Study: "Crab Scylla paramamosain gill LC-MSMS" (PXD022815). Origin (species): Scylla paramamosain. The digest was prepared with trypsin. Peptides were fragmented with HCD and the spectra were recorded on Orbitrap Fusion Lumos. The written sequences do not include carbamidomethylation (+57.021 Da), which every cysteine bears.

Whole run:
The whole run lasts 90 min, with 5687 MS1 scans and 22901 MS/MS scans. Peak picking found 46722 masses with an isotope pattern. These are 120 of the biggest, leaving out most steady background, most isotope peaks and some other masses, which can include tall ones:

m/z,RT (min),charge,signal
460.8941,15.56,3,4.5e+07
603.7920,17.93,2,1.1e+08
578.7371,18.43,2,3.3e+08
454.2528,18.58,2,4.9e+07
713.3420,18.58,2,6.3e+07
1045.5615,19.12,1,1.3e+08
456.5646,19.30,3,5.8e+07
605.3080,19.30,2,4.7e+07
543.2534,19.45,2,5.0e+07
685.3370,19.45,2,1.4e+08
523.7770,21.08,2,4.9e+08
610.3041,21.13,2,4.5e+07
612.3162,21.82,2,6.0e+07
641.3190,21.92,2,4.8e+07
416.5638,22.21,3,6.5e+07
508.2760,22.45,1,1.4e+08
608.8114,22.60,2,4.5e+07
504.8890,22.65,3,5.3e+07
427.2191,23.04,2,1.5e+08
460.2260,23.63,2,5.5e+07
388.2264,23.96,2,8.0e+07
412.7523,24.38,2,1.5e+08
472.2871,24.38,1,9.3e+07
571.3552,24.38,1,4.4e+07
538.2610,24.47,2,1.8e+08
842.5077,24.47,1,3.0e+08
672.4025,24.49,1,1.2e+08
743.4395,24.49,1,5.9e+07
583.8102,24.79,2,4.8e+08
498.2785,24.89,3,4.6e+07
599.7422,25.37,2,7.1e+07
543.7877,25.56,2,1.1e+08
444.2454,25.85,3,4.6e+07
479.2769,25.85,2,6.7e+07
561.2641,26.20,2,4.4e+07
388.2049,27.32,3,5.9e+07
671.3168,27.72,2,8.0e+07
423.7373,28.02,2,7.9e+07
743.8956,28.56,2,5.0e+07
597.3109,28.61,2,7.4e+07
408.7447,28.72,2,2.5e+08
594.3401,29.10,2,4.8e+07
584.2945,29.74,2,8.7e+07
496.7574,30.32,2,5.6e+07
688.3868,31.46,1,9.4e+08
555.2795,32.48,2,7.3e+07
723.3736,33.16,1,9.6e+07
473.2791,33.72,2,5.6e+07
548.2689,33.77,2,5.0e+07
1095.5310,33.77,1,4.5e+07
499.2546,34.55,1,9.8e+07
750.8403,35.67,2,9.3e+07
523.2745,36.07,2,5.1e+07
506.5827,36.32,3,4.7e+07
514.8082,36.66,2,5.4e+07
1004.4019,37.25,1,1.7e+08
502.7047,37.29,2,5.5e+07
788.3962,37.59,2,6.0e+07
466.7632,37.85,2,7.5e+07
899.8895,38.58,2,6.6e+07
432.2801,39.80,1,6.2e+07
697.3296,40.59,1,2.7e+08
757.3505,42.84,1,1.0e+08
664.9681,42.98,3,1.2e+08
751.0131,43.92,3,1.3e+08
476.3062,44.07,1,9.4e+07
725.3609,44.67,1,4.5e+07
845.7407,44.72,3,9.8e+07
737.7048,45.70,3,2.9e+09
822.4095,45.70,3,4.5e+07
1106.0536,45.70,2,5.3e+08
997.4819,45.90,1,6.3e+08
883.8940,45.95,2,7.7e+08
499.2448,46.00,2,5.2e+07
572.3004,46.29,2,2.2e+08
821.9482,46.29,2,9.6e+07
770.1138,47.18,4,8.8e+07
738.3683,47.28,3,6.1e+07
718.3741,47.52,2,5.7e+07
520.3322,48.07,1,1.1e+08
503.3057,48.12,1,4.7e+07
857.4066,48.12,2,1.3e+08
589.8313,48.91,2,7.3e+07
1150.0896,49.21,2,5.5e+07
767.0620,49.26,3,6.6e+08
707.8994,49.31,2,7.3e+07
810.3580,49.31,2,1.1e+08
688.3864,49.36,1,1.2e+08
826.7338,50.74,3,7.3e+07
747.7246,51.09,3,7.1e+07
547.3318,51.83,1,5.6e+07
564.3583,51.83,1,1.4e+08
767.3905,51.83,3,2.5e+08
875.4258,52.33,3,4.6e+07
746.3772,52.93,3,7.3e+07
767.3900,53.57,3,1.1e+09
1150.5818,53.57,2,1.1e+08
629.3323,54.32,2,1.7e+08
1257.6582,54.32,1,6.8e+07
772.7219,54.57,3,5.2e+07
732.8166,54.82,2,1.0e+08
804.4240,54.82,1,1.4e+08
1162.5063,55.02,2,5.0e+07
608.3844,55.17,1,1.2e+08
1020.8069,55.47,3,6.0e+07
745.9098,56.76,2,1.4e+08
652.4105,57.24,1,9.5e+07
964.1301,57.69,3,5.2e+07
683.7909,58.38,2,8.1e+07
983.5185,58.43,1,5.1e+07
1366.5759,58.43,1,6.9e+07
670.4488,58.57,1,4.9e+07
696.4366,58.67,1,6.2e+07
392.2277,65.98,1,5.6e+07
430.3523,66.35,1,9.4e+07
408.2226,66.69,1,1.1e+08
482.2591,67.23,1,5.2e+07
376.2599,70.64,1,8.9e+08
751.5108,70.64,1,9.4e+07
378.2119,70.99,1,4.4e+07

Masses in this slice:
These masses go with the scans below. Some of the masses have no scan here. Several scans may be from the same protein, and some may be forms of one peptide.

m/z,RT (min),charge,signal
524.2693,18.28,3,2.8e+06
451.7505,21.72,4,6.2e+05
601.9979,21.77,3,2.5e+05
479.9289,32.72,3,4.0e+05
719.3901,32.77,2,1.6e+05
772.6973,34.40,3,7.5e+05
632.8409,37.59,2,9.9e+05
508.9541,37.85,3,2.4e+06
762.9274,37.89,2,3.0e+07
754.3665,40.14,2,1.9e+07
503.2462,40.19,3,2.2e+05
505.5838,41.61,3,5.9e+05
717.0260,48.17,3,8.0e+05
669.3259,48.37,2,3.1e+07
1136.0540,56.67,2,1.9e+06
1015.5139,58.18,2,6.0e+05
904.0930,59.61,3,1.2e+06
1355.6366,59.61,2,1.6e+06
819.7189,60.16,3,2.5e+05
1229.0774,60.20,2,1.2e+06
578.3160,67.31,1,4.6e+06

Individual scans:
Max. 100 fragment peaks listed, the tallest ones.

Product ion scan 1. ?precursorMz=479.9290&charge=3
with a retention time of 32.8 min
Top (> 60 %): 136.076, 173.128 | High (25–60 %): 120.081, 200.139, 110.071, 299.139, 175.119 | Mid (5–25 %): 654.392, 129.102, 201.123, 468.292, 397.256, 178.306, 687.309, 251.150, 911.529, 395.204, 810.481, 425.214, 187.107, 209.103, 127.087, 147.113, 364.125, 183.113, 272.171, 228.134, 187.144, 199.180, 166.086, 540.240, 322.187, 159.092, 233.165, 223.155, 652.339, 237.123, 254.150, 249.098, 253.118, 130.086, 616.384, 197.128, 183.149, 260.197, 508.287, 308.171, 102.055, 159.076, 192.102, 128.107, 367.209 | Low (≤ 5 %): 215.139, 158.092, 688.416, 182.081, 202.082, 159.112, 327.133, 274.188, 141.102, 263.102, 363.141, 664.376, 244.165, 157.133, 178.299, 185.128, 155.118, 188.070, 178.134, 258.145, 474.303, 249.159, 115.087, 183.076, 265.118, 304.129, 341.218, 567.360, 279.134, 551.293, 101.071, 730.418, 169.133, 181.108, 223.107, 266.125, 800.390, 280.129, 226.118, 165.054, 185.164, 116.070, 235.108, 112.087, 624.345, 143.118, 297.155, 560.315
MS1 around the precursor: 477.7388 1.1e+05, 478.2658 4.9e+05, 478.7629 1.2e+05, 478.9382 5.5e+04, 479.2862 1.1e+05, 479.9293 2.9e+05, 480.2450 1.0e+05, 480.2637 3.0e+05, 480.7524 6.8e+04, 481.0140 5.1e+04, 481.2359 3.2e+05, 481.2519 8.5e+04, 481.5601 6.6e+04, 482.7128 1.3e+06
Annotated peaks:
| m/z | ion |
|---|---|
| 147.113 | y1 +K |
| 260.197 | y2 +I |
| 397.256 | y3 +H |
| 468.292 | y4 +A |
| 567.360 | y5 +V |
| 654.392 | y6 +S |
| 810.481 | y8 +GV |
| 911.529 | y9 +T |
| 201.123 | b2 +SL |
| 129.102 | y1-H2O |
| 130.086 | y1-NH3 |
| 183.113 | b2-H2O |
| 173.128 | a2 |
| 258.145 | int TGV |
| 308.171 | int VAH |
| 322.187 | int AHI |
| 395.204 | int SVAH |
| 110.071 | H immonium |
| 136.076 | Y immonium |
Possible identities:
1. SLYYTGVSVAHIK, 99%
Protein: protein-glutamine gamma-glutamyltransferase (O3P69_015979, A0AAW0T978)

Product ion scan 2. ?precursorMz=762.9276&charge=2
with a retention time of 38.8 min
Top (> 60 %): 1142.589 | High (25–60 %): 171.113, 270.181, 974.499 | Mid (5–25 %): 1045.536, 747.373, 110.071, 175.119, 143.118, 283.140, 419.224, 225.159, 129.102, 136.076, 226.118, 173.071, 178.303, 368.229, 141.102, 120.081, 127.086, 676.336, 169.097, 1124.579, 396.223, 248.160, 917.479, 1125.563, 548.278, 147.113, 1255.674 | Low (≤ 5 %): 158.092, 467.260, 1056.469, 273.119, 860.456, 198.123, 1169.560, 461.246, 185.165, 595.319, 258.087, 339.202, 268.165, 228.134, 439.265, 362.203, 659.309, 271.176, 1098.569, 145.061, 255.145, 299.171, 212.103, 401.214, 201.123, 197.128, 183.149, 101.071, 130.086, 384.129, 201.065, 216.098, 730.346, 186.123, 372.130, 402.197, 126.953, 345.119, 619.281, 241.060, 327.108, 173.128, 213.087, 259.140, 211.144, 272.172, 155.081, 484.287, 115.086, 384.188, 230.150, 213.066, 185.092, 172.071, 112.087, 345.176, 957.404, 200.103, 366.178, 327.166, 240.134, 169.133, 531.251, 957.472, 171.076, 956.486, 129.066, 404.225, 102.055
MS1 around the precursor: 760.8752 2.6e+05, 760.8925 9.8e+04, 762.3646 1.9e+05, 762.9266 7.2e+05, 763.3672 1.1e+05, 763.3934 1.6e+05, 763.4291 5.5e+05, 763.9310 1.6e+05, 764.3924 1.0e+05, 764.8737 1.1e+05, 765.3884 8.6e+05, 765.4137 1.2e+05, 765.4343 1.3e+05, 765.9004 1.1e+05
Annotated peaks:
| m/z | ion |
|---|---|
| 175.119 | y1 +R |
| 404.225 | y3 +QT |
| 461.246 | y4 +G |
| 548.278 | y5 +S |
| 676.336 | y6 +Q |
| 747.373 | y7 +A |
| 860.456 | y8 +I |
| 917.479 | y9 +G |
| 974.499 | y10 +G |
| 1045.536 | y11 +A |
| 1142.589 | y12 +P |
| 1255.674 | y13 +I |
| 171.113 | b2 +GL |
| 270.181 | b3 +V |
| 158.092 | y1-NH3 |
| 259.140 | y2-NH3 |
| 531.251 | y5-NH3 |
| 659.309 | y6-NH3 |
| 730.346 | y7-NH3 |
| 956.486 | y10-H2O |
| 957.472 | y10-NH3 |
| 1124.579 | y12-H2O |
| 1125.563 | y12-NH3 |
| 143.118 | a2 |
| 129.066 | int AG |
| 141.102 | int PA-CO |
| 145.061 | int SG |
| 169.097 | int PA |
| 183.149 | int IP-CO |
| 200.103 | int AQ |
| 211.144 | int IP |
| 216.098 | int QS |
| 226.118 | int PAG |
| 228.134 | int GGI |
| 273.119 | int QSG |
| 283.140 | int PAGG |
| 299.171 | int AGGI |
| 339.202 | int IPAG |
| 396.223 | int PAGGI |
| 467.260 | int PAGGIA |
| 101.071 | Q immonium |
| 112.087 | R-NH3 immonium |
Possible identities:
1. GLVIPAGGIAQSGQTR, 99%
Protein: Uncharacterized protein (O3P69_006805, A0AAW0U1C5)

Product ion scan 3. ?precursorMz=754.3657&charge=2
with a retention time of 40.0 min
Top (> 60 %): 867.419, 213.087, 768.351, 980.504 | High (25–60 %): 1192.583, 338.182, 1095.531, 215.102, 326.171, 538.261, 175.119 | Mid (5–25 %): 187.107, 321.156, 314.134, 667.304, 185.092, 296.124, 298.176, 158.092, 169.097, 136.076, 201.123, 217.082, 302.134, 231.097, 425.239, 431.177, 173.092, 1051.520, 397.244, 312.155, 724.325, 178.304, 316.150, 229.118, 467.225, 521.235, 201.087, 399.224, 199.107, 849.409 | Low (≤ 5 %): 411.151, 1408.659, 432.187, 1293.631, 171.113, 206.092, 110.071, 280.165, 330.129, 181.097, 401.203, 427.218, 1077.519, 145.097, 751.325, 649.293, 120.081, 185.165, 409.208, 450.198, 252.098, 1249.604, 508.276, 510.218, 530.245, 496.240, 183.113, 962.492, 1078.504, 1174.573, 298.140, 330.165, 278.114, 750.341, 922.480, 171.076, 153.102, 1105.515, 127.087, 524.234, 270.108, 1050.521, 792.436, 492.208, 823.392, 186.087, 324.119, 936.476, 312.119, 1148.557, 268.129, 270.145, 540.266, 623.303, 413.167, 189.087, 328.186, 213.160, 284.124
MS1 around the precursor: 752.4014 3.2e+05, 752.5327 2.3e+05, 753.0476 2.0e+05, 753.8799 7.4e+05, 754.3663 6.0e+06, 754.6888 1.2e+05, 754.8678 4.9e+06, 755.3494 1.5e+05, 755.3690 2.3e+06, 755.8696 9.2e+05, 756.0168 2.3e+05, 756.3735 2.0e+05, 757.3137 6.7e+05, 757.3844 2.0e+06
Annotated peaks:
| m/z | ion |
|---|---|
| 175.119 | y1 +R |
| 338.182 | y2 +Y |
| 467.225 | y3 +E |
| 538.261 | y4 +A |
| 667.304 | y5 +E |
| 768.351 | y6 +T |
| 867.419 | y7 +V |
| 980.504 | y8 +I |
| 1095.531 | y9 +D |
| 1192.583 | y10 +P |
| 1293.631 | y11 +T |
| 1408.659 | y12 +D |
| 215.102 | b2 +VD |
| 316.150 | b3 +T |
| 158.092 | y1-NH3 |
| 321.156 | y2-NH3 |
| 450.198 | y3-NH3 |
| 521.235 | y4-NH3 |
| 649.293 | y5-H2O |
| 750.341 | y6-H2O |
| 751.325 | y6-NH3 |
| 849.409 | y7-H2O |
| 962.492 | y8-H2O |
| 1077.519 | y9-H2O |
| 1078.504 | y9-NH3 |
| 1174.573 | y10-H2O |
| 298.140 | b3-H2O |
| 510.218 | b5-H2O |
| 623.303 | b6-H2O |
| 187.107 | a2 |
| 171.113 | int TP-CO |
| 173.092 | int EA-CO |
| 181.097 | int TP-H2O |
| 183.113 | int VT-H2O |
| 185.092 | int PD-CO |
| 185.165 | int IV-CO |
| 189.087 | int DT-CO |
| 199.107 | int TP |
| 201.087 | int EA |
| 201.123 | int VT |
| 213.087 | int PD |
| 213.160 | int IV |
| 217.082 | int DT |
| 229.118 | int DI |
| 231.097 | int TE |
| 284.124 | int TEA-H2O |
| 296.124 | int DTP-H2O |
| 302.134 | int TEA |
| 312.119 | int EAE-H2O |
| 312.155 | int VTE-H2O |
| 314.134 | int DTP |
| 326.171 | int PDI |
| 328.186 | int DIV |
| 330.129 | int EAE |
| 330.165 | int VTE |
| 401.203 | int VTEA |
| 425.239 | int PDIV |
| 427.218 | int TPDI |
| 431.177 | int TEAE |
| 136.076 | Y immonium |
Possible identities:
1. VDTPDIVTEAEYR, 99%
Protein: Farnesoic acid O-methyl transferase domain-containing protein (O3P69_006793, A0AAW0U204)

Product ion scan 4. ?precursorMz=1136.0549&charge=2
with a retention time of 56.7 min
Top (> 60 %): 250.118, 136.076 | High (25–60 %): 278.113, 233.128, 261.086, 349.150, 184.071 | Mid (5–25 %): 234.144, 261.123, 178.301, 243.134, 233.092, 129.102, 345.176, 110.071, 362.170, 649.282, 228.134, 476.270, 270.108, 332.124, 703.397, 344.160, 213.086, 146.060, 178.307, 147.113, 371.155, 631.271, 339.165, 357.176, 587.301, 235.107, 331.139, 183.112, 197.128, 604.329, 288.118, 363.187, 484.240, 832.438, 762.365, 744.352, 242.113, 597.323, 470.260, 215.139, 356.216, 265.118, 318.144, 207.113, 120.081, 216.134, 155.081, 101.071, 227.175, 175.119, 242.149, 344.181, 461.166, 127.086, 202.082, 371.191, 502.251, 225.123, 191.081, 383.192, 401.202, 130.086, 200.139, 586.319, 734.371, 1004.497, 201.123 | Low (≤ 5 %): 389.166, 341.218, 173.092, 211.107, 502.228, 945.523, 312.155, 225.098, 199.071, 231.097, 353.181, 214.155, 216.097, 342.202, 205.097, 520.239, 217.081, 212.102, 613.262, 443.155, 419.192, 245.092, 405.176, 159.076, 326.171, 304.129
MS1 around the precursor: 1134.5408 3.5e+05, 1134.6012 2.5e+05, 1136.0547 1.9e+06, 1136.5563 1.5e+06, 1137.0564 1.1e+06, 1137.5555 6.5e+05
Annotated peaks:
| m/z | ion |
|---|---|
| 147.113 | y1 +K |
| 234.144 | y2 +S |
| 363.187 | y3 +E |
| 476.270 | y4 +L |
| 604.329 | y5 +Q |
| 703.397 | y6 +V |
| 832.438 | y7 +E |
| 945.523 | y8 +L |
| 278.113 | b2 +NY |
| 349.150 | b3 +A |
| 129.102 | y1-H2O |
| 130.086 | y1-NH3 |
| 216.134 | y2-H2O |
| 345.176 | y3-H2O |
| 586.319 | y5-H2O |
| 587.301 | y5-NH3 |
| 261.086 | b2-NH3 |
| 331.139 | b3-H2O |
| 332.124 | b3-NH3 |
| 250.118 | a2 |
| 270.108 | int ATD-H2O |
| 288.118 | int ATD |
| 326.171 | int TEL-H2O |
| 339.165 | int EVQ-H2O |
| 341.218 | int VQL |
| 342.202 | int LEV |
| 344.160 | int PYT-H2O |
| 344.181 | int TEL |
| 353.181 | int QLE-H2O |
| 356.216 | int ELL |
| 357.176 | int EVQ |
| 362.170 | int PYT |
| 371.191 | int QLE |
| 389.166 | int TGTE |
| 401.202 | int GTEL |
| 419.192 | int PYTG |
| 470.260 | int LEVQ |
| 520.239 | int PYTGT |
| 649.282 | int PYTGTE |
| 101.071 | Q immonium |
| 136.076 | Y immonium |
Possible identities:
1. NYATDPYTGTELLEVQLESK, 99%
Protein: Uncharacterized protein (O3P69_006805, A0AAW0U1C5)

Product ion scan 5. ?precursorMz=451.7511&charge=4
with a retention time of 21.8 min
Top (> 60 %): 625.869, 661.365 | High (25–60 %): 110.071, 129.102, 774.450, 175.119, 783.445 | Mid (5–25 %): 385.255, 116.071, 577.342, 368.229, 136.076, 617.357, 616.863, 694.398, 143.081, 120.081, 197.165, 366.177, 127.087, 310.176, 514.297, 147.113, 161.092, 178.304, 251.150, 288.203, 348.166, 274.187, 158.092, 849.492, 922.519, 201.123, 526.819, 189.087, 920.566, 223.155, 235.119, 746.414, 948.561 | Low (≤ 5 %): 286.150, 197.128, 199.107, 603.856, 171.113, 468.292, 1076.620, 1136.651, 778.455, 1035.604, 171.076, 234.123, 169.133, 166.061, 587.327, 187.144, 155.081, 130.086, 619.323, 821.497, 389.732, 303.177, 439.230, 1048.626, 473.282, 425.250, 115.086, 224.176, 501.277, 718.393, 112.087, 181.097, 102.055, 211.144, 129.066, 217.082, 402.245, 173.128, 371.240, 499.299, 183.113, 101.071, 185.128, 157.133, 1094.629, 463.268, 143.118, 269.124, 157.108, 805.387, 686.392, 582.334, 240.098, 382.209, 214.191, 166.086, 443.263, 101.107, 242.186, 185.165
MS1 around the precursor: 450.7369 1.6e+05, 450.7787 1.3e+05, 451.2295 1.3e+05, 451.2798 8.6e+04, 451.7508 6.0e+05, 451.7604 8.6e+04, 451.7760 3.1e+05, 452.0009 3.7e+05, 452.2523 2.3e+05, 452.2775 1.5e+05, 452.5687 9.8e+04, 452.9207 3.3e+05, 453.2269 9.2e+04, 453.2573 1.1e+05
Annotated peaks:
| m/z | ion |
|---|---|
| 175.119 | y1 +R |
| 303.177 | y2 +Q |
| 402.245 | y3 +V |
| 473.282 | y4 +A |
| 587.327 | y5 +N |
| 686.392 | y6 +V |
| 783.445 | y7 +P |
| 526.819 | y9 2+ +IR |
| 577.342 | y10 2+ +T |
| 625.869 | y11 2+ +P |
| 694.398 | y12 2+ +H |
| 463.268 | y12 3+ |
| 189.087 | b2 +ST |
| 501.277 | b14 3+ |
| 157.108 | y1-H2O |
| 158.092 | y1-NH3 |
| 286.150 | y2-NH3 |
| 922.519 | y8-NH3 |
| 1035.604 | y9-NH3 |
| 1136.651 | y10-NH3 |
| 616.863 | y11-H2O 2+ |
| 617.357 | y11-NH3 2+ |
| 171.076 | b2-H2O |
| 161.092 | a2 |
| 143.118 | int AV-CO |
| 169.133 | int PV-CO |
| 171.113 | int AV |
| 181.097 | int PT-H2O |
| 197.128 | int PV |
| 199.107 | int PT |
| 217.082 | int TD |
| 223.155 | int LH-CO |
| 235.119 | int HP |
| 251.150 | int LH |
| 366.177 | int DLH |
| 371.240 | int TIR |
| 382.209 | int PVNA |
| 468.292 | int PTIR |
| 101.071 | Q immonium |
| 110.071 | H immonium |
| 112.087 | R-NH3 immonium |
Possible identities:
1. STDLHPTIRPVNAVQR, 99%
Protein: NADH dehydrogenase [ubiquinone] iron-sulfur protein 3, mitochondrial (O3P69_004126, A0AAW0UHQ7)

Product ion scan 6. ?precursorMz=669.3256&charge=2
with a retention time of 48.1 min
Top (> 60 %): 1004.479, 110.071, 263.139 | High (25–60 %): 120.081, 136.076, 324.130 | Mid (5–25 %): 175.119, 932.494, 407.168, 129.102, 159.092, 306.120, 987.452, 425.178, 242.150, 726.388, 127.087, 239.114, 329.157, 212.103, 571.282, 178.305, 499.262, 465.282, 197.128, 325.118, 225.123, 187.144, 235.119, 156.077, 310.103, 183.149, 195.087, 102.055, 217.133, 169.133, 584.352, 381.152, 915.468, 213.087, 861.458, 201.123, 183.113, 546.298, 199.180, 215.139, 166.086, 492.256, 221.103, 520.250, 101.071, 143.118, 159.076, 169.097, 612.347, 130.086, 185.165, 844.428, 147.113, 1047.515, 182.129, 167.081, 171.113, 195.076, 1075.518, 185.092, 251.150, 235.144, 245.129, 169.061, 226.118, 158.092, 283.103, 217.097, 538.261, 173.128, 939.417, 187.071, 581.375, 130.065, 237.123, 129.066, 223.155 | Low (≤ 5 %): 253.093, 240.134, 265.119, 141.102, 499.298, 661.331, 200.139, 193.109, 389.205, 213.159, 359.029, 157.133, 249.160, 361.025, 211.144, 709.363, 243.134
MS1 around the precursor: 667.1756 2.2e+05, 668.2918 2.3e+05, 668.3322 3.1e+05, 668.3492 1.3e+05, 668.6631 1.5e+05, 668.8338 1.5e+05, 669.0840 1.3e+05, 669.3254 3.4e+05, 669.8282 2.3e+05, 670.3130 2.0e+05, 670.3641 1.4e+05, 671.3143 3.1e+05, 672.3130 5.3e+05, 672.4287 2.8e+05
Annotated peaks:
| m/z | ion |
|---|---|
| 166.086 | y1 +F |
| 263.139 | y2 +P |
| 329.157 | b3 +RGD |
| 499.262 | b5 +IG |
| 612.347 | b6 +L |
| 726.388 | b7 +N |
| 1004.479 | b9 +YD |
| 1075.518 | b10 +A |
| 538.261 | b10 2+ |
| 245.129 | y2-H2O |
| 709.363 | b7-NH3 |
| 987.452 | b9-NH3 |
| 584.352 | a6 |
| 1047.515 | a10 |
| 120.081 | F immonium |
| 136.076 | Y immonium |
Possible identities:
1. RGDIGLNYDAPF, 99%
Protein: protein-glutamine gamma-glutamyltransferase (O3P69_015979, A0AAW0T978)

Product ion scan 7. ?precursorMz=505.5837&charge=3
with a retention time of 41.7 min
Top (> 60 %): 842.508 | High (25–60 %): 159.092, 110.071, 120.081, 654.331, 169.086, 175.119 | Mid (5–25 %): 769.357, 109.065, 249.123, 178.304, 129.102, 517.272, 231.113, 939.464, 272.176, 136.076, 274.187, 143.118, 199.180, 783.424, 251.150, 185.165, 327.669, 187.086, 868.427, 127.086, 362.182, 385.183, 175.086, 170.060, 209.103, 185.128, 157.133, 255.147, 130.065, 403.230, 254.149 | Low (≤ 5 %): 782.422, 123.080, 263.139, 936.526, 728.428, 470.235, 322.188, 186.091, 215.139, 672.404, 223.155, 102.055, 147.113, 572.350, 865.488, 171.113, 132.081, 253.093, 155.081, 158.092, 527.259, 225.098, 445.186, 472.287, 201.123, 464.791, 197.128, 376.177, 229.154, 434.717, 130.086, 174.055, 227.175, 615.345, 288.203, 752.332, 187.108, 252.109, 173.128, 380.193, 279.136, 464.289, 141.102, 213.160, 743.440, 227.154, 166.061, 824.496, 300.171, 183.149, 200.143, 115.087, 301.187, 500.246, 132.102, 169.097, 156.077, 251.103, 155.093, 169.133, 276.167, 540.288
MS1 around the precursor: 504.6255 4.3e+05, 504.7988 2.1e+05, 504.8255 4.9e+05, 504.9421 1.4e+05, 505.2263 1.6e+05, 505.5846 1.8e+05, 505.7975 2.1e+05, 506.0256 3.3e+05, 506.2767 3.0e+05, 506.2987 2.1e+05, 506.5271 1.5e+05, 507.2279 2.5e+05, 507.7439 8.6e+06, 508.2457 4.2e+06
Annotated peaks:
| m/z | ion |
|---|---|
| 175.119 | y1 +R |
| 274.187 | y2 +V |
| 403.230 | y3 +E |
| 517.272 | y4 +N |
| 654.331 | y5 +H |
| 327.669 | y5 2+ |
| 769.357 | y6 +D |
| 385.183 | y6 2+ |
| 868.427 | y7 +V |
| 434.717 | y7 2+ |
| 939.464 | y8 +A |
| 470.235 | y8 2+ |
| 158.092 | y1-NH3 |
| 500.246 | y4-NH3 |
| 752.332 | y6-NH3 |
| 376.177 | y6-H2O 2+ |
| 445.186 | b3-H2O |
| 102.055 | a1 |
| 249.123 | a2 |
| 110.071 | H immonium |
| 120.081 | F immonium |
| 159.092 | W immonium |
Possible identities:
1. EFWIAVDHNEVR, 99%
Protein: Farnesoic acid O-methyl transferase domain-containing protein (O3P69_006793, A0AAW0U204)
Probably co-isolated: NKYDTPPGVLAHLETLPR, 4+, precursor 506.03. Ions: y5 615.345, y6 728.428, y7 865.488, y8 936.526

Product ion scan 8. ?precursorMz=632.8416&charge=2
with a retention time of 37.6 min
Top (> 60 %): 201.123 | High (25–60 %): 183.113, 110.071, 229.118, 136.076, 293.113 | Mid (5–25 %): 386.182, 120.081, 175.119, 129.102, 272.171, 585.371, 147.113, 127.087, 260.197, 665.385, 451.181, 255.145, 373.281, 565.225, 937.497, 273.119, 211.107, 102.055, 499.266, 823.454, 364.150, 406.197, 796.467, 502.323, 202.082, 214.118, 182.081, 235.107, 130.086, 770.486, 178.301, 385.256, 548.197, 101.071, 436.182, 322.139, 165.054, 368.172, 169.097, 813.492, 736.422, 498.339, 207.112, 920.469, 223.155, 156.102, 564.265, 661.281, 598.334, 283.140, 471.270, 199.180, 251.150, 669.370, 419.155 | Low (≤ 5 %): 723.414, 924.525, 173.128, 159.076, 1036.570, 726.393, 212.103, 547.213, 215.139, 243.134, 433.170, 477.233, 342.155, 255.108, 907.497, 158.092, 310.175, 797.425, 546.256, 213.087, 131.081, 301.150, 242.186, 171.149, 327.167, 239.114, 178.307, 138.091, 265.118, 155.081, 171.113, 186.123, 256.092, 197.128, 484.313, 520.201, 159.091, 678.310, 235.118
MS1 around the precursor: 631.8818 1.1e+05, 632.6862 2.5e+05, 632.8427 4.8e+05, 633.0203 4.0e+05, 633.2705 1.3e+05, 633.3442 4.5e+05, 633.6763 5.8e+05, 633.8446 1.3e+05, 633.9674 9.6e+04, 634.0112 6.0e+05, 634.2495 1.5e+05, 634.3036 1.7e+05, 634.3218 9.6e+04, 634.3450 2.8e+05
Annotated peaks:
| m/z | ion |
|---|---|
| 147.113 | y1 +K |
| 260.197 | y2 +I |
| 373.281 | y3 +I |
| 502.323 | y4 +E |
| 665.385 | y5 +Y |
| 736.422 | y6 +A |
| 823.454 | y7 +S |
| 937.497 | y8 +N |
| 1036.570 | y9 +V |
| 229.118 | b2 +EV |
| 129.102 | y1-H2O |
| 130.086 | y1-NH3 |
| 242.186 | y2-H2O |
| 484.313 | y4-H2O |
| 920.469 | y8-NH3 |
| 211.107 | b2-H2O |
| 310.175 | b3-H2O |
| 102.055 | a1 |
| 201.123 | a2 |
| 255.108 | int NSA-H2O |
| 273.119 | int NSA |
| 283.140 | int VNS-H2O |
| 301.150 | int VNS |
| 322.139 | int SAY |
| 364.150 | int AYE |
| 406.197 | int YEI |
| 436.182 | int NSAY |
| 451.181 | int SAYE |
| 477.233 | int AYEI |
| 136.076 | Y immonium |
Possible identities:
1. EVVNSAYEIIK, 99%
Protein: L-lactate dehydrogenase (O3P69_000461, A0AAW0UXI5)

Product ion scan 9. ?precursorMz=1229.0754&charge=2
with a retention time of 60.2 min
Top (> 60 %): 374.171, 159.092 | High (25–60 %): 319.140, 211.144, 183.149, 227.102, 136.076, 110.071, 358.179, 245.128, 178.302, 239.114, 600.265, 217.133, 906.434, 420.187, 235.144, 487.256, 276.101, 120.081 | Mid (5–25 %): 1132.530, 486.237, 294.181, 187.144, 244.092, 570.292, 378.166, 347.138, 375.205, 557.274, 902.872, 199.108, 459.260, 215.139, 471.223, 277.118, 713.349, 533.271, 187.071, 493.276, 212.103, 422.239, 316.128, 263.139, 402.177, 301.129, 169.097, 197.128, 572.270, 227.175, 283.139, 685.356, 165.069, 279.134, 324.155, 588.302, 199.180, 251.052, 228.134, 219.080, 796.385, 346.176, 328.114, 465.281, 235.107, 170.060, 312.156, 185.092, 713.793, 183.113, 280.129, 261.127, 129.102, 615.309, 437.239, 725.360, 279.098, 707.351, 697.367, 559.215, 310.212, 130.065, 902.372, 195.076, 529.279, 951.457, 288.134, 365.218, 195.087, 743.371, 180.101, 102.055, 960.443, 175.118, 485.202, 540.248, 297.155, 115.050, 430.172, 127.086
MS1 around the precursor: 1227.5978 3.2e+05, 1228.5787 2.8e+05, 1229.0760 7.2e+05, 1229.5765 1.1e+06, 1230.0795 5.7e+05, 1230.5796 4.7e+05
Annotated peaks:
| m/z | ion |
|---|---|
| 319.140 | y2 +HY |
| 420.187 | y3 +T |
| 533.271 | y4 +I |
| 906.434 | y7 +PFE |
| 1132.530 | y9 +PE |
| 707.351 | y12 2+ +API |
| 115.050 | b2 +GG |
| 244.092 | b3 +E |
| 430.172 | b4 +W |
| 559.215 | b5 +E |
| 301.129 | y2-H2O |
| 402.177 | y3-H2O |
| 297.155 | int QAP |
| 324.155 | int PEP |
| 347.138 | int M[+15.9949]QA |
| 358.179 | int PLM[+15.9949] |
| 374.171 | int EPF |
| 437.239 | int PIPE |
| 471.223 | int PEPF |
| 486.237 | int PLM[+15.9949]Q |
| 487.256 | int PFEI |
| 557.274 | int PLM[+15.9949]QA |
| 588.302 | int PFEIT |
| 600.265 | int PEPFE |
| 713.349 | int PEPFEI |
| 725.360 | int PFEITH |
| 102.055 | E immonium |
| 110.071 | H immonium |
| 120.081 | F immonium |
| 136.076 | Y immonium |
| 159.092 | W immonium |
Possible identities:
1. GGEWEPLM[+15.9949]QAPIPEPFEITHY, 99%
Protein: Farnesoic acid O-methyl transferase domain-containing protein (O3P69_006793, A0AAW0U204)

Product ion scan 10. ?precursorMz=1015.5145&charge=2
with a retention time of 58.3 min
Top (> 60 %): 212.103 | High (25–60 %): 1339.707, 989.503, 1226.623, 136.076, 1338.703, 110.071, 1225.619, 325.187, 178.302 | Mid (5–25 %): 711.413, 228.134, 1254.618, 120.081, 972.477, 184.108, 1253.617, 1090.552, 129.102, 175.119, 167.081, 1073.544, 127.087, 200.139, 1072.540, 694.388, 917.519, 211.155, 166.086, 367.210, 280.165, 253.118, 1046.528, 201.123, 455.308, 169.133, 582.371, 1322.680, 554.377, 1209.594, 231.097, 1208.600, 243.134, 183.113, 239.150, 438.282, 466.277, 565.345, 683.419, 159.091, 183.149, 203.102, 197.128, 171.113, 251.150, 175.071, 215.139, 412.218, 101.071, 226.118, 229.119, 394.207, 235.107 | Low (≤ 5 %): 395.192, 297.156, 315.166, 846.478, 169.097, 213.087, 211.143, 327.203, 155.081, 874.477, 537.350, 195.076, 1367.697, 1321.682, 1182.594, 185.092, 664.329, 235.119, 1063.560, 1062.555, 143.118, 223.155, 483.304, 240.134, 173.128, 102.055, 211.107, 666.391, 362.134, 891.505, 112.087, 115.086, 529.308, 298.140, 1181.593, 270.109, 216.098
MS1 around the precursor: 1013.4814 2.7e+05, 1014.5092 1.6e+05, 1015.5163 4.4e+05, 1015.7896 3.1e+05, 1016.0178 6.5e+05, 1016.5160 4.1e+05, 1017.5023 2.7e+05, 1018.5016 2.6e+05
Annotated peaks:
| m/z | ion |
|---|---|
| 166.086 | y1 +F |
| 253.118 | y2 +S |
| 664.329 | y6 |
| 483.304 | b4 |
| 582.371 | b5 +V |
| 711.413 | b6 +E |
| 874.477 | b7 +Y |
| 989.503 | b8 +D |
| 1090.552 | b9 +T |
| 1253.617 | b10 +Y |
| 235.107 | y2-H2O |
| 239.150 | b2-NH3 |
| 367.210 | b3-NH3 |
| 466.277 | b4-NH3 |
| 565.345 | b5-NH3 |
| 694.388 | b6-NH3 |
| 972.477 | b8-NH3 |
| 1072.540 | b9-H2O |
| 455.308 | a4 |
| 554.377 | a5 |
| 683.419 | a6 |
| 846.478 | a7 |
| 1062.555 | a9 |
| 1225.619 | a10 |
| 297.156 | int NLS-H2O |
| 315.166 | int NLS |
| 325.187 | int IPN |
| 327.203 | int VQV |
| 412.218 | int PNLS |
| 101.071 | Q immonium |
| 102.055 | E immonium |
| 112.087 | R-NH3 immonium |
| 120.081 | F immonium |
| 136.076 | Y immonium |
| 1063.560 | a9 13C |
| 1073.544 | b9-H2O 13C |
| 1226.623 | a10 13C |
| 1254.618 | b10 13C |
Possible identities:
1. RVQVVEYDTYIPNLSSF, 99%
Protein: Uncharacterized protein (O3P69_006805, A0AAW0U1C5)

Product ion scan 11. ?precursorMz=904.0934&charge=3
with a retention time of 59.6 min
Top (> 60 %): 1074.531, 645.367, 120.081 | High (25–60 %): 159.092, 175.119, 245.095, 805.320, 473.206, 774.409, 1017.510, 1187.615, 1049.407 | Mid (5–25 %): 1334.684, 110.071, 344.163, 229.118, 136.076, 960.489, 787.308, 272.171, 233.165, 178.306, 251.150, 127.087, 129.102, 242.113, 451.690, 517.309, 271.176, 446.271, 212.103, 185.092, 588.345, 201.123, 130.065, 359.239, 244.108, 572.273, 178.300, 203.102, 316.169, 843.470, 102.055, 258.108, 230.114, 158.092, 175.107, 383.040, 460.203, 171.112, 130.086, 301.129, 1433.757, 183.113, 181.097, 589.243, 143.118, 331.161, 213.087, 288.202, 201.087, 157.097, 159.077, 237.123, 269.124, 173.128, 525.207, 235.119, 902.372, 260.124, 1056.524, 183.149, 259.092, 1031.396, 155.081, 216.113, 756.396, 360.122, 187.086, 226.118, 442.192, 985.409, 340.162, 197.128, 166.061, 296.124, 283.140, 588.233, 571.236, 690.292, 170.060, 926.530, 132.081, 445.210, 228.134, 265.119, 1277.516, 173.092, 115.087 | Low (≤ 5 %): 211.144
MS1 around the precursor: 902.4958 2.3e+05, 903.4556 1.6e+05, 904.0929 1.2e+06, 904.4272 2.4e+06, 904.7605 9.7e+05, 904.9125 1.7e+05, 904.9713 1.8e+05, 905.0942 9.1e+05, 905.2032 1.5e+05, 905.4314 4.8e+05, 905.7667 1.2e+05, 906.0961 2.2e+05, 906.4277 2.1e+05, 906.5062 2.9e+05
Annotated peaks:
| m/z | ion |
|---|---|
| 175.119 | y1 +R |
| 288.202 | y2 +I |
| 359.239 | y3 +A |
| 446.271 | y4 +S |
| 517.309 | y5 +A |
| 588.345 | y6 +A |
| 645.367 | y7 +G |
| 774.409 | y8 +E |
| 960.489 | y9 +W |
| 1017.510 | y10 +G |
| 1074.531 | y11 +G |
| 1187.615 | y12 +I |
| 1334.684 | y13 +F |
| 1433.757 | y14 +V |
| 203.102 | b2 +TT |
| 260.124 | b3 +G |
| 331.161 | b4 +A |
| 460.203 | b5 +E |
| 589.243 | b6 +E |
| 690.292 | b7 +T |
| 805.320 | b8 +D |
| 902.372 | b9 +P |
| 1049.407 | b10 +M[+15.9949] |
| 1277.516 | b12 +VE |
| 158.092 | y1-NH3 |
| 271.176 | y2-NH3 |
| 756.396 | y8-H2O |
| 1056.524 | y11-H2O |
| 185.092 | b2-H2O |
| 242.113 | b3-H2O |
| 442.192 | b5-H2O |
| 571.236 | b6-H2O |
| 787.308 | b8-H2O |
| 985.409 | b10-CH4SO |
| 1031.396 | b10-H2O |
| 175.107 | a2 |
| 143.118 | int IG-CO |
| 159.077 | int TG |
| 171.112 | int IG |
| 173.092 | int AE-CO |
| 201.087 | int AE |
| 201.123 | int VE-CO |
| 212.103 | int TGA-H2O |
| 213.087 | int DP |
| 216.113 | int GW-CO |
| 228.134 | int IGG |
| 229.118 | int VE |
| 230.114 | int TGA |
| 244.108 | int GW |
| 245.095 | int PM[+15.9949] |
| 258.108 | int GAE |
| 259.092 | int EE |
| 301.129 | int GGW |
| 344.163 | int PM[+15.9949]V |
| 360.122 | int DPM[+15.9949] |
| 473.206 | int PM[+15.9949]VE |
| 572.273 | int PM[+15.9949]VEV |
| 102.055 | E immonium |
| 120.081 | F immonium |
| 159.092 | W immonium |
Possible identities:
1. TTGAEETDPM[+15.9949]VEVFIGGWEGAASAIR, 99%
Protein: Farnesoic acid O-methyl transferase domain-containing protein (O3P69_006793, A0AAW0U204)

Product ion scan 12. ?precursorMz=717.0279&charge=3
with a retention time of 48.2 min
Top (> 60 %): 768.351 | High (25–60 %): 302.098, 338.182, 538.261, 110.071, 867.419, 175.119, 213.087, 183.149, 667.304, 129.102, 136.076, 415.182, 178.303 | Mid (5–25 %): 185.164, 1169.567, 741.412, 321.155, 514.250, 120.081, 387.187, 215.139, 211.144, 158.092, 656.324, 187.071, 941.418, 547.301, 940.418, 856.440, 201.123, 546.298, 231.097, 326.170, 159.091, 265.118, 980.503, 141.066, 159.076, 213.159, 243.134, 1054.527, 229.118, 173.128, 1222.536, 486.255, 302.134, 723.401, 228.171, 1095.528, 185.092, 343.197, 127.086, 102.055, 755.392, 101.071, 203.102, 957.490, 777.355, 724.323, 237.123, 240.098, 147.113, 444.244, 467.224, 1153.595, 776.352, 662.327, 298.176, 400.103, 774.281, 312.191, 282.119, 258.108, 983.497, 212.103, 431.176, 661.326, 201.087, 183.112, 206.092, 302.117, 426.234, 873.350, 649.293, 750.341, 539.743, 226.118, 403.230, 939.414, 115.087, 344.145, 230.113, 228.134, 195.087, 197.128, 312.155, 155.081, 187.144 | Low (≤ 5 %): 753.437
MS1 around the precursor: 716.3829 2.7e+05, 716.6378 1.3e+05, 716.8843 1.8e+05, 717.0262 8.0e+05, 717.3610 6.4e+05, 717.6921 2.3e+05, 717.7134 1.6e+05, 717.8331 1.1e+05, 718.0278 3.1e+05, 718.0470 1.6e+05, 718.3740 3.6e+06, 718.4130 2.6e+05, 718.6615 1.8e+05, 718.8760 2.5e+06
Compared with scan 3, the neutral mass is about 641.35 Da heavier. The peaks in common include scan 3's y2, y3, y4, y5, y6, y7, y8 and y9. Shifted by that mass: that scan's b2 to 856.440 (b8 here), b3 to 957.490 (b9 here).
Annotated peaks:
| m/z | ion |
|---|---|
| 175.119 | y1 +R |
| 338.182 | y2 +Y |
| 467.224 | y3 +E |
| 538.261 | y4 +A |
| 667.304 | y5 +E |
| 768.351 | y6 +T |
| 867.419 | y7 +V |
| 980.503 | y8 +I |
| 1095.528 | y9 +D |
| 187.071 | b2 +AD |
| 302.098 | b3 +D |
| 415.182 | b4 +L |
| 514.250 | b5 +V |
| 741.412 | b7 +KV |
| 856.440 | b8 +D |
| 957.490 | b9 +T |
| 1169.567 | b11 +PD |
| 158.092 | y1-NH3 |
| 321.155 | y2-NH3 |
| 649.293 | y5-H2O |
| 750.341 | y6-H2O |
| 723.401 | b7-H2O |
| 159.076 | a2 |
| 387.187 | a4 |
| 486.255 | a5 |
| 173.128 | int VT-CO |
| 183.112 | int VT-H2O |
| 185.092 | int PD-CO |
| 185.164 | int LV-CO |
| 201.087 | int EA |
| 201.123 | int VT |
| 203.102 | int TE-CO |
| 213.087 | int PD |
| 213.159 | int LV |
| 228.171 | int VK |
| 229.118 | int DL |
| 231.097 | int TE |
| 302.134 | int TEA |
| 326.170 | int PDI |
| 343.197 | int KVD |
| 344.145 | int DDL |
| 431.176 | int TEAE |
| 444.244 | int KVDT |
| 102.055 | E immonium |
| 136.076 | Y immonium |
Possible identities:
1. ADDLVKVDTPDIVTEAEYR, 99%
Protein: Farnesoic acid O-methyl transferase domain-containing protein (O3P69_006793, A0AAW0U204)

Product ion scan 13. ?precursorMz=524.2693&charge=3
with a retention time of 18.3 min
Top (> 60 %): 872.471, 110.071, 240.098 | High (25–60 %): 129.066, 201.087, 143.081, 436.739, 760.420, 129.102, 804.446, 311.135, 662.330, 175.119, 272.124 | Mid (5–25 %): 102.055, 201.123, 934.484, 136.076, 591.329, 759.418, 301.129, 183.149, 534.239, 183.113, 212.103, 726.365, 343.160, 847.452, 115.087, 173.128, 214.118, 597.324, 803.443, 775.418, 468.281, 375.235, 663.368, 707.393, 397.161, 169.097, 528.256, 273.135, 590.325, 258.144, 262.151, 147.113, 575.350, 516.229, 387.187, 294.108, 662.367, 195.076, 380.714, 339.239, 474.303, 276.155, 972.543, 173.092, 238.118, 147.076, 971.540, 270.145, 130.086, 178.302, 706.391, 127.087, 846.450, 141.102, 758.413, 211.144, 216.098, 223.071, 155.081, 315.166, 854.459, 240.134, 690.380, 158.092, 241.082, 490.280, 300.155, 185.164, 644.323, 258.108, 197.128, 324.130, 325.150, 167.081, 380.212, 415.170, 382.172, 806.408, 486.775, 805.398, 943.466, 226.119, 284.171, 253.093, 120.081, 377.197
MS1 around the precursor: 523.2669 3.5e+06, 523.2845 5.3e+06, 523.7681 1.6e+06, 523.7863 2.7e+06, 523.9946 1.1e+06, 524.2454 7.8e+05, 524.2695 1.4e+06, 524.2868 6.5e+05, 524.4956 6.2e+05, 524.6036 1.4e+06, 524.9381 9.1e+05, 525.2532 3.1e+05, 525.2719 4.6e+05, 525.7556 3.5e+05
Annotated peaks:
| m/z | ion |
|---|---|
| 147.113 | y1 +K |
| 276.155 | y2 +E |
| 534.239 | y4 +EE |
| 662.330 | y5 +K |
| 775.418 | y6 +I |
| 872.471 | y7 +P |
| 436.739 | y7 2+ |
| 971.540 | y8 +V |
| 258.108 | b2 +EQ |
| 129.102 | y1-H2O |
| 130.086 | y1-NH3 |
| 258.144 | y2-H2O |
| 387.187 | y3-H2O |
| 516.229 | y4-H2O |
| 644.323 | y5-H2O |
| 854.459 | y7-H2O |
| 240.098 | b2-H2O |
| 241.082 | b2-NH3 |
| 311.135 | b3-H2O |
| 382.172 | b4-H2O |
| 102.055 | a1 |
| 214.118 | int AAA |
| 272.124 | int AAE |
| 300.155 | int AEV |
| 339.239 | int PIK |
| 343.160 | int AAAE |
| 468.281 | int PIKE |
| 597.324 | int PIKEE |
| 726.365 | int PIKEEE |
| 972.543 | y8 13C |
Possible identities:
1. EQAAAEVPIKEEEK, 99%
Protein: NADH dehydrogenase [ubiquinone] iron-sulfur protein 3, mitochondrial (O3P69_004126, A0AAW0UHQ7)

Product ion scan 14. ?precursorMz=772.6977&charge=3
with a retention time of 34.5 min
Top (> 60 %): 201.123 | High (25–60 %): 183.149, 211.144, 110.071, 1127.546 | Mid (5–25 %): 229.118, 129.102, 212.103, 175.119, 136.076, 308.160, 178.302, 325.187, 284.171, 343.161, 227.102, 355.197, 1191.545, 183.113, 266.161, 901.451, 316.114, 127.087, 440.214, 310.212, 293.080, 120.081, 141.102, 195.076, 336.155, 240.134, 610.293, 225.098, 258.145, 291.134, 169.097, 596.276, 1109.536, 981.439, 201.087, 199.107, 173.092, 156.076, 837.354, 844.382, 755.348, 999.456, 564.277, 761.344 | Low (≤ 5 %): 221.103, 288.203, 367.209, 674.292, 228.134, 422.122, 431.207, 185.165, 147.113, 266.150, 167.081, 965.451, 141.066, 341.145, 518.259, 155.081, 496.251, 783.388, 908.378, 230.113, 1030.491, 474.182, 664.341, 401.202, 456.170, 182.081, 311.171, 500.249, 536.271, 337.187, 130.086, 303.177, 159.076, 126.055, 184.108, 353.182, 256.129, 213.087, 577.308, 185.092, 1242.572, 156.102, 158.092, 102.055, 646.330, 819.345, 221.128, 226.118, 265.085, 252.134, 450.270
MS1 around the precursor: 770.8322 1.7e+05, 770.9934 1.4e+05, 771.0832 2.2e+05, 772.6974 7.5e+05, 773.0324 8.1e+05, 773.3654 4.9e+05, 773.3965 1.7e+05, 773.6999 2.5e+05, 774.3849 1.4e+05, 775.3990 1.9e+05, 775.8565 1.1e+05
Annotated peaks:
| m/z | ion |
|---|---|
| 147.113 | y1 +K |
| 284.171 | y2 +H |
| 431.207 | y3 +M[+15.9949] |
| 674.292 | y5 +NE |
| 837.354 | y6 +Y |
| 965.451 | y7 +K |
| 1191.545 | y9 +PE |
| 596.276 | y9 2+ |
| 229.118 | b2 +DL |
| 343.161 | b3 +N |
| 440.214 | b4 +P |
| 129.102 | y1-H2O |
| 130.086 | y1-NH3 |
| 266.161 | y2-H2O |
| 367.209 | y3-CH4SO |
| 496.251 | y4-CH4SO |
| 610.293 | y5-CH4SO |
| 819.345 | y6-H2O |
| 901.451 | y7-CH4SO |
| 1030.491 | y8-CH4SO |
| 1127.546 | y9-CH4SO |
| 564.277 | y9-CH4SO 2+ |
| 1242.572 | y10-CH4SO |
| 536.271 | b5-NH3 |
| 201.123 | a2 |
| 212.103 | int GTA-H2O |
| 230.113 | int GTA |
| 240.134 | int VGT-H2O |
| 258.145 | int VGT |
| 310.212 | int PLV |
| 316.114 | int AED |
| 325.187 | int LNP |
| 337.187 | int PEK-H2O |
| 355.197 | int PEK |
| 518.259 | int PEKY |
| 761.344 | int PEKYNE |
| 102.055 | E immonium |
| 110.071 | H immonium |
| 136.076 | Y immonium |
Possible identities:
1. DLNPLVGTAEDPEKYNEM[+15.9949]HK, 99%
Protein: L-lactate dehydrogenase (O3P69_000461, A0AAW0UXI5)

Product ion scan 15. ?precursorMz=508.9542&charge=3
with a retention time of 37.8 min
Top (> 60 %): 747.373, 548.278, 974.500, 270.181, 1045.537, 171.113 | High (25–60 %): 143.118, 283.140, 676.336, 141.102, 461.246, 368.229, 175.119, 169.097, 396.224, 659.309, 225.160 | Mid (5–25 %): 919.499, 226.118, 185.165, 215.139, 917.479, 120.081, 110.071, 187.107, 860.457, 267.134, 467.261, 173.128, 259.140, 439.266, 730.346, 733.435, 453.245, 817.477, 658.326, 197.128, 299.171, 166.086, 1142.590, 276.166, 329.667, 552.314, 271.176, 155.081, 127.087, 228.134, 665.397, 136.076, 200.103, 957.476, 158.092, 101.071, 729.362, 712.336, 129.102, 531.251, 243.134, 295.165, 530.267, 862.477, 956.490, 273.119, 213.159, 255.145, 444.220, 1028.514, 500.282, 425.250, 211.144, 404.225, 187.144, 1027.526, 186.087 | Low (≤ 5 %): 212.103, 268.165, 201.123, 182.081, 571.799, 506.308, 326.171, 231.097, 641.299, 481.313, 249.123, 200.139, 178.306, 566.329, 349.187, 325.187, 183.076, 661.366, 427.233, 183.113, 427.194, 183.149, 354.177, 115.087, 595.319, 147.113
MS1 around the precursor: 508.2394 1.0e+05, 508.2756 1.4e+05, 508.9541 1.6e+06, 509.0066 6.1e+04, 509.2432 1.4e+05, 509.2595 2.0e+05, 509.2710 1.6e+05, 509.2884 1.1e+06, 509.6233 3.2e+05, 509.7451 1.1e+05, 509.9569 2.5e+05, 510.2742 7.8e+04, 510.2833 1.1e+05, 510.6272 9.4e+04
The same neutral mass as scan 2, in a different charge state. The peaks in common include that scan's y5, y6, y7, y8, y9, y10, y11 and y12.
Annotated peaks:
| m/z | ion |
|---|---|
| 175.119 | y1 +R |
| 276.166 | y2 +T |
| 404.225 | y3 +Q |
| 461.246 | y4 +G |
| 548.278 | y5 +S |
| 676.336 | y6 +Q |
| 747.373 | y7 +A |
| 860.457 | y8 +I |
| 917.479 | y9 +G |
| 974.500 | y10 +G |
| 1045.537 | y11 +A |
| 1142.590 | y12 +P |
| 571.799 | y12 2+ |
| 171.113 | b2 +GL |
| 270.181 | b3 +V |
| 665.397 | b8 |
| 158.092 | y1-NH3 |
| 259.140 | y2-NH3 |
| 444.220 | y4-NH3 |
| 530.267 | y5-H2O |
| 531.251 | y5-NH3 |
| 658.326 | y6-H2O |
| 659.309 | y6-NH3 |
| 329.667 | y6-H2O 2+ |
| 729.362 | y7-H2O |
| 730.346 | y7-NH3 |
| 956.490 | y10-H2O |
| 957.476 | y10-NH3 |
| 1027.526 | y11-H2O |
| 1028.514 | y11-NH3 |
| 143.118 | a2 |
| 141.102 | int PA-CO |
| 169.097 | int PA |
| 183.149 | int IP-CO |
| 185.165 | int LV-CO |
| 186.087 | int GQ |
| 200.103 | int AQ |
| 211.144 | int IP |
| 213.159 | int LV |
| 226.118 | int PAG |
| 228.134 | int GGI |
| 273.119 | int QSG |
| 283.140 | int PAGG |
| 299.171 | int AGGI |
| 396.224 | int PAGGI |
| 467.261 | int PAGGIA |
| 101.071 | Q immonium |
Possible identities:
1. GLVIPAGGIAQSGQTR, 99%
Protein: Uncharacterized protein (O3P69_006805, A0AAW0U1C5)

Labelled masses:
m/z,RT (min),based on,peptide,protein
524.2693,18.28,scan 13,EQAAAEVPIKEEEK,"NADH dehydrogenase [ubiquinone] iron-sulfur protein 3, mitochondrial (A0AAW0UHQ7)"
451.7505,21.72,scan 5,STDLHPTIRPVNAVQR,"NADH dehydrogenase [ubiquinone] iron-sulfur protein 3, mitochondrial (A0AAW0UHQ7)"
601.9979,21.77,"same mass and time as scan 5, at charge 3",STDLHPTIRPVNAVQR,"NADH dehydrogenase [ubiquinone] iron-sulfur protein 3, mitochondrial (A0AAW0UHQ7)"
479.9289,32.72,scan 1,SLYYTGVSVAHIK,protein-glutamine gamma-glutamyltransferase (A0AAW0T978)
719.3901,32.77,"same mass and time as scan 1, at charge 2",SLYYTGVSVAHIK,protein-glutamine gamma-glutamyltransferase (A0AAW0T978)
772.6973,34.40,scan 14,DLNPLVGTAEDPEKYNEM[+15.9949]HK,L-lactate dehydrogenase (A0AAW0UXI5)
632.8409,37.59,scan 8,EVVNSAYEIIK,L-lactate dehydrogenase (A0AAW0UXI5)
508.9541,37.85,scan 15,GLVIPAGGIAQSGQTR,Uncharacterized protein (A0AAW0U1C5)
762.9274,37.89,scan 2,GLVIPAGGIAQSGQTR,Uncharacterized protein (A0AAW0U1C5)
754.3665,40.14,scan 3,VDTPDIVTEAEYR,Farnesoic acid O-methyl transferase domain-containing protein (A0AAW0U204)
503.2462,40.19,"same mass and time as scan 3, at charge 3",VDTPDIVTEAEYR,Farnesoic acid O-methyl transferase domain-containing protein (A0AAW0U204)
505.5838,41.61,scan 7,EFWIAVDHNEVR,Farnesoic acid O-methyl transferase domain-containing protein (A0AAW0U204)
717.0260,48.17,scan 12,ADDLVKVDTPDIVTEAEYR,Farnesoic acid O-methyl transferase domain-containing protein (A0AAW0U204)
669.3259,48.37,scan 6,RGDIGLNYDAPF,protein-glutamine gamma-glutamyltransferase (A0AAW0T978)
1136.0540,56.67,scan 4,NYATDPYTGTELLEVQLESK,Uncharacterized protein (A0AAW0U1C5)
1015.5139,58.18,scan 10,RVQVVEYDTYIPNLSSF,Uncharacterized protein (A0AAW0U1C5)
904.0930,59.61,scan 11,TTGAEETDPM[+15.9949]VEVFIGGWEGAASAIR,Farnesoic acid O-methyl transferase domain-containing protein (A0AAW0U204)
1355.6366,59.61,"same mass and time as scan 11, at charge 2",TTGAEETDPM[+15.9949]VEVFIGGWEGAASAIR,Farnesoic acid O-methyl transferase domain-containing protein (A0AAW0U204)
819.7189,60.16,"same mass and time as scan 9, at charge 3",GGEWEPLM[+15.9949]QAPIPEPFEITHY,Farnesoic acid O-methyl transferase domain-containing protein (A0AAW0U204)
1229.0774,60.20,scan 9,GGEWEPLM[+15.9949]QAPIPEPFEITHY,Farnesoic acid O-methyl transferase domain-containing protein (A0AAW0U204)
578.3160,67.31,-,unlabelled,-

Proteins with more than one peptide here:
- Scans 1 and 6: 2 peptides of protein-glutamine gamma-glutamyltransferase (O3P69_015979, A0AAW0T978). These scans cover residues 431-442 and 578-590 of its 751 residues.
- Scans 2, 4, 10 and 15: 3 peptides of Uncharacterized protein (O3P69_006805, A0AAW0U1C5). These scans cover residues 81-97, 116-135 and 198-213 of its 298 residues.
- Scans 3, 7, 9, 11 and 12: 5 peptides of Farnesoic acid O-methyl transferase domain-containing protein (O3P69_006793, A0AAW0U204). These scans cover residues 41-66, 70-100 and 104-124 of its 280 residues.
- Scans 5 and 13: 2 peptides of NADH dehydrogenase [ubiquinone] iron-sulfur protein 3, mitochondrial (O3P69_004126, A0AAW0UHQ7). These scans cover residues 31-46 and 238-251 of its 251 residues.
- Scans 8 and 14: 2 peptides of L-lactate dehydrogenase (O3P69_000461, A0AAW0UXI5). These scans cover residues 264-294 of its 383 residues.